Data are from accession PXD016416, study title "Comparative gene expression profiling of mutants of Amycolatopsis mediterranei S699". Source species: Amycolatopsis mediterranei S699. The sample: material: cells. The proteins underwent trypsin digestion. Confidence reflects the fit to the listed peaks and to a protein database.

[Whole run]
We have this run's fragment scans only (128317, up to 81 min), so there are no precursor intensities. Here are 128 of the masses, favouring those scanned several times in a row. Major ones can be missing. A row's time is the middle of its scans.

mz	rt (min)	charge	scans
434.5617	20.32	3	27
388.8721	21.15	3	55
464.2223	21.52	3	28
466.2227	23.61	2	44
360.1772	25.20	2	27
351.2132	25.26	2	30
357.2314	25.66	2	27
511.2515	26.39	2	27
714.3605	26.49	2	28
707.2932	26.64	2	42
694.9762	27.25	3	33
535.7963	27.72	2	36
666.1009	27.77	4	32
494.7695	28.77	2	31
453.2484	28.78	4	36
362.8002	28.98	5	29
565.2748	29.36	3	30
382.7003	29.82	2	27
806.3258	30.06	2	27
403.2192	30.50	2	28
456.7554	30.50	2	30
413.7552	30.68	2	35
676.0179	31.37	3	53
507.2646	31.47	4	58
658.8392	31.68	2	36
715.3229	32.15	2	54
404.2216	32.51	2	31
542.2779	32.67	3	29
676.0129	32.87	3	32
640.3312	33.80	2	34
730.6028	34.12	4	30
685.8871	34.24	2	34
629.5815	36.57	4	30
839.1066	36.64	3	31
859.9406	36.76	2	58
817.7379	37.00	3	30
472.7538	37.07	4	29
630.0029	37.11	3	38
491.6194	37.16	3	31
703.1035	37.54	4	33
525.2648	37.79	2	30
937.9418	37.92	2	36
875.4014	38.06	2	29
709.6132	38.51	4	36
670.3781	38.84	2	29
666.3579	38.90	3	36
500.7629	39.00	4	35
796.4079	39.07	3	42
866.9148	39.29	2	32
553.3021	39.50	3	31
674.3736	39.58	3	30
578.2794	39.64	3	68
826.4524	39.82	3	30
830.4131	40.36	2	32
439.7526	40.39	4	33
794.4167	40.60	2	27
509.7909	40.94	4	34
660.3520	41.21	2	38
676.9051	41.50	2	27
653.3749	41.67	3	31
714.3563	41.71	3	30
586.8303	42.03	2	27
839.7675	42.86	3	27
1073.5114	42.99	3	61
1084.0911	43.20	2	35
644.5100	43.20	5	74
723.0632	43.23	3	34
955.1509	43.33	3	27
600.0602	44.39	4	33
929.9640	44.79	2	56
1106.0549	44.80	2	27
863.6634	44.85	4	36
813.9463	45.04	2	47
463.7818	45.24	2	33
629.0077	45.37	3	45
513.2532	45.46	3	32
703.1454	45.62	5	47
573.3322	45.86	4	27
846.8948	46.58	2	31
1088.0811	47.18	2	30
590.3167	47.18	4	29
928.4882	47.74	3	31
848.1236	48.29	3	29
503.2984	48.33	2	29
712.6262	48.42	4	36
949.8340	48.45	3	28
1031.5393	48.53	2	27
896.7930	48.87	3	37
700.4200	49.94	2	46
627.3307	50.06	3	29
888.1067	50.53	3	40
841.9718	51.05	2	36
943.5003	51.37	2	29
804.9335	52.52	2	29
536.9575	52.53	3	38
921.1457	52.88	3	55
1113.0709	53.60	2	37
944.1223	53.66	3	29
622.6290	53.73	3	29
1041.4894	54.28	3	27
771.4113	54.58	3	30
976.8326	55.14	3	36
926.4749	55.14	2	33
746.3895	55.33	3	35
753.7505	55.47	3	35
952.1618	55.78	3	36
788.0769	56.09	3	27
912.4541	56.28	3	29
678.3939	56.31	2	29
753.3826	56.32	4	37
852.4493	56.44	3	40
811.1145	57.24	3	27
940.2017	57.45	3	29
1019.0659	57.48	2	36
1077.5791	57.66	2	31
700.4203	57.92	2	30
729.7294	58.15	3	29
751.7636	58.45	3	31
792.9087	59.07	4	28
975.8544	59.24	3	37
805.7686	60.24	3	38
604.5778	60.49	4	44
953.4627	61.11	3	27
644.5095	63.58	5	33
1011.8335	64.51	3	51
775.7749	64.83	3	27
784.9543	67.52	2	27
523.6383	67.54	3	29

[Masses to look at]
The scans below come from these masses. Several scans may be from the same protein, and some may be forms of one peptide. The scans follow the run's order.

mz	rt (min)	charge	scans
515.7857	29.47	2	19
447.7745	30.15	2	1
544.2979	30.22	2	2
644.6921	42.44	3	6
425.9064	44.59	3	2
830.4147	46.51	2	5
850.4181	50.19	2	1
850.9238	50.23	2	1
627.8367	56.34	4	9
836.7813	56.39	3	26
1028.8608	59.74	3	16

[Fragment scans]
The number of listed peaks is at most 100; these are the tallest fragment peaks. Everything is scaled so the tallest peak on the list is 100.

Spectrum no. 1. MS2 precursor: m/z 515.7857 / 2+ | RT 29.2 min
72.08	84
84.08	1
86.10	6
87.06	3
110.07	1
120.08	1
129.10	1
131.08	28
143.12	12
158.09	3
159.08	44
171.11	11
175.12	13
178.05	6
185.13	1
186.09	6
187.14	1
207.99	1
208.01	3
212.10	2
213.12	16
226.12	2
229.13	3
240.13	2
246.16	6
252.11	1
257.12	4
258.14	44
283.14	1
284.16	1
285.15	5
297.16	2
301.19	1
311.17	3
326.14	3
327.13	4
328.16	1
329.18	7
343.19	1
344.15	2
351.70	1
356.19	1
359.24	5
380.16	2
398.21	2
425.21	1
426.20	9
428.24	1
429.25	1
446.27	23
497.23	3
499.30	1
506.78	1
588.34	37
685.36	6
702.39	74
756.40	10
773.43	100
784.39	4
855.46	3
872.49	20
Annotation:
175.12  y1
246.16  y2
359.24  y3
446.27  y4
588.34  y6
702.39  y7
351.70  y7(2+)
773.43  y8
872.49  y9
159.08  b2
258.14  b3
329.18  b4
158.09  y1-NH3
229.13  y2-NH3
429.25  y4-NH3
499.30  y5-H2O
685.36  y7-NH3
756.40  y8-NH3
855.46  y9-NH3
428.24  y9-NH3(2+)
240.13  b3-H2O
311.17  b4-H2O
426.20  b5-NH3
497.23  b6-NH3
131.08  a2
301.19  a4
506.78  p-H2O(2+)
143.12  int(AV-CO)
171.11  int(AV)
185.13  int(IA)
186.09  int(AN)
257.12  int(ANA)
285.15  int(VAN)
328.16  int(ANAA)
343.19  int(AASI)
344.15  int(NAAS)
356.19  int(AVAN)
72.08  imm. V
86.10  imm. L/I
87.06  imm. N
Assignment: SAVANAASIAR
Probability correct: 0.99

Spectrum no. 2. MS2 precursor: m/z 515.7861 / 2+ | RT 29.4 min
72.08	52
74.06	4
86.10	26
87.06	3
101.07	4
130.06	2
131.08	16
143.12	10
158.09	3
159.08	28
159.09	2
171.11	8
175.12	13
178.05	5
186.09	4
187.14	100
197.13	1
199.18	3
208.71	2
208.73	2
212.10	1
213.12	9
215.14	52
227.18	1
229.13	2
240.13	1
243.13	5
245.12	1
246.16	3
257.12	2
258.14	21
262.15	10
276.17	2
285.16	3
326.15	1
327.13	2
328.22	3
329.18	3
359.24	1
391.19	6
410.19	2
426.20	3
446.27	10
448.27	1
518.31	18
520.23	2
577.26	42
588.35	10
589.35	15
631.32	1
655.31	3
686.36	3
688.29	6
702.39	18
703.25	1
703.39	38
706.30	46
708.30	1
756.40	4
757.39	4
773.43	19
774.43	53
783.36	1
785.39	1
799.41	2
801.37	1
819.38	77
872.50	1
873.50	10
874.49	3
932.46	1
Same precursor as scan 1 and at about the same time. Shared peaks include that scan's y1, y2, y3, y4, y6, y7, y8 and y9.
Annotation:
175.12  y1
246.16  y2
359.24  y3
446.27  y4
588.35  y6
702.39  y7
773.43  y8
872.50  y9
159.08  b2
258.14  b3
329.18  b4
158.09  y1-NH3
229.13  y2-NH3
756.40  y8-NH3
240.13  b3-H2O
426.20  b5-NH3
131.08  a2
257.12  int(ANA)
285.16  int(VAN)
72.08  imm. V
86.10  imm. L/I
87.06  imm. N
Assignment: SAVANAASIAR
Probability correct: 0.99

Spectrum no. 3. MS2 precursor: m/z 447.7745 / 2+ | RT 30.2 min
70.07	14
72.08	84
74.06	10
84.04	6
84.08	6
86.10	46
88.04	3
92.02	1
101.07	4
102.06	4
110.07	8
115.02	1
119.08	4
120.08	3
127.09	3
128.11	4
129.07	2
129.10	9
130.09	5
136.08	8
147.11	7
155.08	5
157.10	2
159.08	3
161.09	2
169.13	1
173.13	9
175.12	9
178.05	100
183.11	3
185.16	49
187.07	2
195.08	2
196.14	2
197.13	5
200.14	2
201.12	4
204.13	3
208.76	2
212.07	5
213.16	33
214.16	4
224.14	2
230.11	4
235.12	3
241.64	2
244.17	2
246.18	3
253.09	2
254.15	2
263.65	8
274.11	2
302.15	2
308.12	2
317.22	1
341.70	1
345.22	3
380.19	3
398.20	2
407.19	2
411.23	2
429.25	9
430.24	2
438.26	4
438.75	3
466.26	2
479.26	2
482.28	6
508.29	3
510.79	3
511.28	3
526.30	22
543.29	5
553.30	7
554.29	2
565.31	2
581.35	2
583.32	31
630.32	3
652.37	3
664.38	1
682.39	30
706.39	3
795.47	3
Annotation:
147.11  y1
204.13  y2
583.32  y5
682.39  y6
213.16  b2
129.10  y1-H2O
130.09  y1-NH3
565.31  y5-H2O
664.38  y6-H2O
185.16  a2
380.19  int(LEH)
479.26  int(VLEH)
72.08  imm. V
84.04  imm. E-H2O
84.08  imm. K-NH3
86.10  imm. L/I
102.06  imm. E
110.07  imm. H
Assignment: IVVLEHGK
Probability correct: 0.85

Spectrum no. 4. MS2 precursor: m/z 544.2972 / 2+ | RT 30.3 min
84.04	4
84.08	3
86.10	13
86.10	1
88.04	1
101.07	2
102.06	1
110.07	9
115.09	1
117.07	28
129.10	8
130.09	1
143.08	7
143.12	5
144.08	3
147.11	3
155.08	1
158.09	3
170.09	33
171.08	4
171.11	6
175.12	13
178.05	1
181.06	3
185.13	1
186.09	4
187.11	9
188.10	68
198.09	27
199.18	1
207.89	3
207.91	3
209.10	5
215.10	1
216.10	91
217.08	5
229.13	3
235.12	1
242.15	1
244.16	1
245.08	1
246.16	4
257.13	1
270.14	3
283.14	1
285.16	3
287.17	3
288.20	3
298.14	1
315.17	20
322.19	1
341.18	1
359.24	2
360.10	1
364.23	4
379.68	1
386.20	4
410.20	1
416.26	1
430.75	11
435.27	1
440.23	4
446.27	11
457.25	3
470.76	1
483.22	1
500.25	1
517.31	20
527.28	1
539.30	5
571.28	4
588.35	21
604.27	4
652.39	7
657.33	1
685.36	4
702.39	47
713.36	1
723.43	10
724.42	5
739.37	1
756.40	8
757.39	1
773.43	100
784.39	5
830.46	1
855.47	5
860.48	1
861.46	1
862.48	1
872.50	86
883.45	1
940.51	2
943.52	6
Compared with scan 2, this peptide measures about 57.02 Da heavier. Shared peaks include scan 2's y1, y2, y3, y4, y6, y7, y8 and y9. Moved by the same mass: that scan's b2 to 216.10, b3 to 315.17, b4 to 386.20.
Annotation:
175.12  y1
246.16  y2
359.24  y3
446.27  y4
517.31  y5
588.35  y6
702.39  y7
773.43  y8
872.50  y9
943.52  y10
216.10  b2
315.17  b3
386.20  b4
500.25  b5
571.28  b6
158.09  y1-NH3
229.13  y2-NH3
685.36  y7-NH3
756.40  y8-NH3
855.47  y9-NH3
198.09  b2-H2O
483.22  b5-NH3
117.07  a1
188.10  a2
287.17  a3
115.09  int(AA-CO)
143.08  int(AA)
143.12  int(AV-CO)
171.11  int(AV)
185.13  int(IA)
186.09  int(AN)
242.15  int(AVA)
257.13  int(ANA)
285.16  int(VAN)
86.10  imm. L/I
Assignment: (cam)-SAVANAASIAR
Probability correct: 0.80

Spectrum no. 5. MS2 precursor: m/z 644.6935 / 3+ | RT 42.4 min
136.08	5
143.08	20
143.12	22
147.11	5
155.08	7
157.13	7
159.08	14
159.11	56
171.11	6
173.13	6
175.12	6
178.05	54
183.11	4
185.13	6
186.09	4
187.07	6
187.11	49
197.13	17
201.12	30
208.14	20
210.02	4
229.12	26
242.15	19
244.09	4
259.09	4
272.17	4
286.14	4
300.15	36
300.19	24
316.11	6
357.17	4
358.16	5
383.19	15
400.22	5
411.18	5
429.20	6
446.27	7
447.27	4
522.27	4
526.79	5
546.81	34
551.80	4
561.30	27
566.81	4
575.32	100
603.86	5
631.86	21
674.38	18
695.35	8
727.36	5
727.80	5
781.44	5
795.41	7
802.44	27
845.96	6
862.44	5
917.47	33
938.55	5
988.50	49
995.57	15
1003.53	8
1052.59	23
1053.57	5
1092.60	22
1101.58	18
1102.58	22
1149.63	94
Annotation:
147.11  y1
159.11  y3(2+)
995.57  y10
1052.59  y11
526.79  y11(2+)
1149.63  y12
575.32  y12(2+)
631.86  y13(2+)
781.44  y16(2+)
845.96  y17(2+)
143.08  b2
242.15  b3
300.19  y3-NH3
566.81  y12-NH3(2+)
300.15  int(AVE)
316.11  int(EEG)
358.16  int(VEE)
429.20  int(AVEE)
Assignment: AAVEEGILPGGGSALVH(cam)AVK
Probability correct: 0.65

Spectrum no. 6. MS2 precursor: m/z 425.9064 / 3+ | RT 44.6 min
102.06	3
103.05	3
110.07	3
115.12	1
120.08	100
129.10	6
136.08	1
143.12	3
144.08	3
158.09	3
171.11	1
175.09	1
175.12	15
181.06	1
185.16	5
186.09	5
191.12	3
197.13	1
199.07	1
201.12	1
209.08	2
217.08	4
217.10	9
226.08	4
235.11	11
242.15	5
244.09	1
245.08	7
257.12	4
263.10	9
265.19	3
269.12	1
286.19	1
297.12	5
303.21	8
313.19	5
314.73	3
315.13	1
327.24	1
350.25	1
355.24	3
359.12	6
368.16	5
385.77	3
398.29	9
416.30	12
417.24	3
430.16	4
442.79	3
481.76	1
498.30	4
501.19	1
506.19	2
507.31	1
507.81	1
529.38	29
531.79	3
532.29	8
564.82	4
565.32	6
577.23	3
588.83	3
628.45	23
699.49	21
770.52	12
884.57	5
Annotation: no assignments
Assignment: unidentified

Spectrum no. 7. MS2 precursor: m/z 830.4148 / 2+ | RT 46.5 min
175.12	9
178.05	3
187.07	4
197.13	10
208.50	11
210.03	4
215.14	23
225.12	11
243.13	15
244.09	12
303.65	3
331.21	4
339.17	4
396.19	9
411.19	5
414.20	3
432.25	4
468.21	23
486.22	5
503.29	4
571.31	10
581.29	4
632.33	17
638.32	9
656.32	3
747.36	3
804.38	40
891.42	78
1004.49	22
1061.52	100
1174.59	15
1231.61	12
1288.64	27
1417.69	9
Annotation:
175.12  y1
331.21  y3
432.25  y4
503.29  y5
632.33  y6
747.36  y7
804.38  y8
891.42  y9
1004.49  y10
1061.52  y11
1174.59  y12
1231.61  y13
1288.64  y14
1417.69  y15
243.13  b2
486.22  b5
656.32  b7
225.12  b2-H2O
411.19  b4-H2O
468.21  b5-H2O
581.29  b6-H2O
638.32  b7-H2O
215.14  a2
187.07  int(EG)
244.09  int(EGG)
Assignment: ELEGGLGLSGDEATGVR
Probability correct: 0.99

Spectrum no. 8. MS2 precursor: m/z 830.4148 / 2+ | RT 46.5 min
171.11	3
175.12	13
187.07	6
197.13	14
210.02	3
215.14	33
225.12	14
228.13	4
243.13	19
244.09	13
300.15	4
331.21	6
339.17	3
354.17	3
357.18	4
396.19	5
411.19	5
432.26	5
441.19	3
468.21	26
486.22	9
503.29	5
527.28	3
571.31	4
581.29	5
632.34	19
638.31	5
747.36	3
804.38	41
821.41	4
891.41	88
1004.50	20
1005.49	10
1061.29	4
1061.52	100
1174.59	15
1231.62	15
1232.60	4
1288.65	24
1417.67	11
Same precursor as scan 7 and at about the same time. Shared peaks include that scan's y8, y9, y10, y11, y12, y13, y14 and y15.
Annotation:
175.12  y1
331.21  y3
432.26  y4
503.29  y5
632.34  y6
747.36  y7
804.38  y8
891.41  y9
1004.50  y10
1061.52  y11
1174.59  y12
1231.62  y13
1288.65  y14
1417.67  y15
243.13  b2
486.22  b5
225.12  b2-H2O
354.17  b3-H2O
411.19  b4-H2O
468.21  b5-H2O
581.29  b6-H2O
638.31  b7-H2O
215.14  a2
821.41  p-H2O(2+)
171.11  int(GL)
187.07  int(EG)
228.13  int(GGL)
244.09  int(EGG)
300.15  int(LEG)
357.18  int(LEGG)
Assignment: ELEGGLGLSGDEATGVR
Probability correct: 0.99

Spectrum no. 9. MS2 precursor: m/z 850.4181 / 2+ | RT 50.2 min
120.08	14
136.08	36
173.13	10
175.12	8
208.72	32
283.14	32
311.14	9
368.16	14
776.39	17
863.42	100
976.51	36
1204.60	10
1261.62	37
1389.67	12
Annotation:
175.12  y1
776.39  y7
863.42  y8
976.51  y9
1204.60  y11
1261.62  y12
311.14  b2
368.16  b3
283.14  a2
120.08  imm. F
136.08  imm. Y
Assignment: YFGAGDLISSATDLNR
Probability correct: 0.99

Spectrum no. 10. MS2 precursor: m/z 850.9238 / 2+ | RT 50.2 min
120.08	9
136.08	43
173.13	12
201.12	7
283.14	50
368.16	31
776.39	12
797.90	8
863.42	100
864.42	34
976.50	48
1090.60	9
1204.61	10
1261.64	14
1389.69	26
Annotation:
776.39  y7
863.42  y8
976.50  y9
1204.61  y11
1261.64  y12
1389.69  y14
368.16  b3
283.14  a2
173.13  int(IS-CO)
201.12  int(IS)
120.08  imm. F
136.08  imm. Y
Assignment: YFGAGDLISSATDLNR picked at isotope +1
Probability correct: 0.90

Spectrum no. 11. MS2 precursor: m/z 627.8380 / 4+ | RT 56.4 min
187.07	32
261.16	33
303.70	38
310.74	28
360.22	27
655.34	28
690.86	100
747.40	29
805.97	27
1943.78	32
Annotation:
261.16  y2
360.22  y3
655.34  y13(2+)
690.86  y14(2+)
747.40  y15(2+)
187.07  b2
Assignment: DALTAPLFWIATNAGHEGAVIVNK
Probability correct: 0.90

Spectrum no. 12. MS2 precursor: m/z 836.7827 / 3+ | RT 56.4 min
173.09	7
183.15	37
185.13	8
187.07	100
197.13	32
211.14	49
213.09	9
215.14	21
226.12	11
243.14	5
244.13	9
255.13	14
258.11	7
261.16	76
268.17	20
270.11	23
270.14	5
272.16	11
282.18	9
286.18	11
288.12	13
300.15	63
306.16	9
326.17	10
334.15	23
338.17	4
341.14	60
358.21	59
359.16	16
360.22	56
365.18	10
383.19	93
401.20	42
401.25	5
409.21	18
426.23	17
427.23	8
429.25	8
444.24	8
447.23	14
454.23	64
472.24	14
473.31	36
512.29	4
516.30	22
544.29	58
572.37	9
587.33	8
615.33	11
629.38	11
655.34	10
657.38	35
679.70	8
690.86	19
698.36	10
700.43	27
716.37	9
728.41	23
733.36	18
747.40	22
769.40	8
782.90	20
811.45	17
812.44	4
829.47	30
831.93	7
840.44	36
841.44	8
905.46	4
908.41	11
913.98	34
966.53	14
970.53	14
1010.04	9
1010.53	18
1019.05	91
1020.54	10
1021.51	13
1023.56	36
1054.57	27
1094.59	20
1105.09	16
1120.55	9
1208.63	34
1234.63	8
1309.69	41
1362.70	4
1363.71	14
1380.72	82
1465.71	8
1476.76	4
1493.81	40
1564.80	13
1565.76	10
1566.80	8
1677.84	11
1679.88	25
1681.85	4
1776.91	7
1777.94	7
The same neutral mass as scan 11, at another charge and at about the same time. Recurring here: scan 11's b2, y2, y3, y13(2+), y14(2+) and y15(2+).
Annotation:
261.16  y2
360.22  y3
473.31  y4
572.37  y5
700.43  y7
966.53  y9
1023.56  y10
512.29  y10(2+)
1094.59  y11
1208.63  y12
1309.69  y13
655.34  y13(2+)
1380.72  y14
690.86  y14(2+)
1493.81  y15
747.40  y15(2+)
913.98  y17(2+)
970.53  y18(2+)
1019.05  y19(2+)
1054.57  y20(2+)
1105.09  y21(2+)
187.07  b2
300.15  b3
401.20  b4
472.24  b5
243.14  y2-H2O
244.13  y2-NH3
812.44  y8-NH3
1362.70  y14-H2O
1363.71  y14-NH3
1476.76  y15-NH3
905.46  y17-NH3(2+)
1010.04  y19-H2O(2+)
1010.53  y19-NH3(2+)
383.19  b4-H2O
454.23  b5-H2O
272.16  a3
444.24  a5
173.09  int(TA)
183.15  int(PL-CO)
185.13  int(AL)
197.13  int(LT-H2O)
211.14  int(PL)
215.14  int(LT)
258.11  int(EGA)
268.17  int(ALT-H2O)
282.18  int(APL)
286.18  int(ALT)
306.16  int(FW-CO)
334.15  int(FW)
358.21  int(PLF)
429.25  int(APLF)
544.29  int(PLFW)
657.38  int(PLFWI)
728.41  int(PLFWIA)
Assignment: DALTAPLFWIATNAGHEGAVIVNK
Probability correct: 0.99

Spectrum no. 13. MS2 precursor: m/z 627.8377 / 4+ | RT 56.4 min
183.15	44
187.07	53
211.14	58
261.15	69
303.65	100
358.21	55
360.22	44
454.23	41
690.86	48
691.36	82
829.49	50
The same precursor as scan 11 and at about the same time. Recurring here: that scan's b2, y2, y3 and y14(2+).
Annotation:
261.15  y2
360.22  y3
829.49  y8
690.86  y14(2+)
187.07  b2
454.23  b5-H2O
183.15  int(PL-CO)
211.14  int(PL)
Assignment: DALTAPLFWIATNAGHEGAVIVNK
Probability correct: 0.60

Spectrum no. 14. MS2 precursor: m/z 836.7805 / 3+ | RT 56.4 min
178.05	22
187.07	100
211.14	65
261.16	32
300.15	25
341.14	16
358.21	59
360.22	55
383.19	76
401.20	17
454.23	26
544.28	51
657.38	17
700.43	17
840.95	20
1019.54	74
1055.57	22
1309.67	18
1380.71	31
Same neutral mass as scan 11, in a different charge state and at about the same time. Shared peaks include that scan's b2, y2 and y3.
Annotation:
261.16  y2
360.22  y3
700.43  y7
1309.67  y13
1380.71  y14
187.07  b2
300.15  b3
401.20  b4
383.19  b4-H2O
454.23  b5-H2O
211.14  int(PL)
358.21  int(PLF)
Assignment: DALTAPLFWIATNAGHEGAVIVNK
Probability correct: 0.90

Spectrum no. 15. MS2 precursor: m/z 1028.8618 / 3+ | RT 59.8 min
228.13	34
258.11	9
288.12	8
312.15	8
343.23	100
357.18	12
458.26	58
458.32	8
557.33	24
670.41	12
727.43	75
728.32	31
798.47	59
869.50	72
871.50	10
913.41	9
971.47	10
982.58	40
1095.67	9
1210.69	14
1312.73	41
Annotation:
343.23  y3
458.26  y4
557.33  y5
670.41  y6
727.43  y7
798.47  y8
869.50  y9
982.58  y10
1095.67  y11
1210.69  y12
228.13  b2
357.18  b3
913.41  b8
258.11  int(QE)
288.12  int(TGE)
Assignment: VQEQGWGQGFNAATGELTDLLAAGIVDPVK
Probability correct: 0.90

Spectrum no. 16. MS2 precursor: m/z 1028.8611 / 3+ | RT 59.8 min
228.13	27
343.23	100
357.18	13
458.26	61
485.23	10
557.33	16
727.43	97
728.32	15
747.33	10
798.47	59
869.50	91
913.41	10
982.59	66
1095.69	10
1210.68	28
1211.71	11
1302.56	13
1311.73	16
The same precursor as scan 15 and at about the same time. Shared peaks include scan 15's y4, y5, y7, y8, y9, y10, y11 and y12.
Annotation:
343.23  y3
458.26  y4
557.33  y5
727.43  y7
798.47  y8
869.50  y9
982.59  y10
1095.69  y11
1210.68  y12
1311.73  y13
228.13  b2
357.18  b3
485.23  b4
728.32  b6
913.41  b8
1302.56  b12
Assignment: VQEQGWGQGFNAATGELTDLLAAGIVDPVK
Probability correct: 0.99

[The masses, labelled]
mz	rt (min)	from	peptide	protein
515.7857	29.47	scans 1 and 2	SAVANAASIAR	groEL
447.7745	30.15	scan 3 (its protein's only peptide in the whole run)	IVVLEHGK	Multidrug ABC transporter ATPase/permease (A0A9R0UAV3) (rests on one peptide)
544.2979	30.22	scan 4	(cam)-SAVANAASIAR (uncertain)	groEL, if the peptide is right
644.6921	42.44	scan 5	AAVEEGILPGGGSALVH(cam)AVK (uncertain)	groEL, if the peptide is right
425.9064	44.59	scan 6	unknown	-
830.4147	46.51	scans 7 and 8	ELEGGLGLSGDEATGVR	groEL
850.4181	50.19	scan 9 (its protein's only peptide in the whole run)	YFGAGDLISSATDLNR	Beta-lactamase class C (A0A9R0NY54) (rests on one peptide)
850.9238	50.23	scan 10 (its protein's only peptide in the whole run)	YFGAGDLISSATDLNR picked at isotope +1	Beta-lactamase class C (A0A9R0NY54) (rests on one peptide)
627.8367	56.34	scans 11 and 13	DALTAPLFWIATNAGHEGAVIVNK	groEL
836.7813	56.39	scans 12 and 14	DALTAPLFWIATNAGHEGAVIVNK	groEL
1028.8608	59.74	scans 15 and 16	VQEQGWGQGFNAATGELTDLLAAGIVDPVK	groEL

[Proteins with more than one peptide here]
- Scans 1, 2, 7, 8, 11, 12, 14, 15 and 16: 4 peptides of Chaperonin GroEL (groEL, A0A9R0U687). These scans cover residues 423-439, 443-496 and 500-510 of its 537 residues. Scans 4, 5 and 13 may belong here too.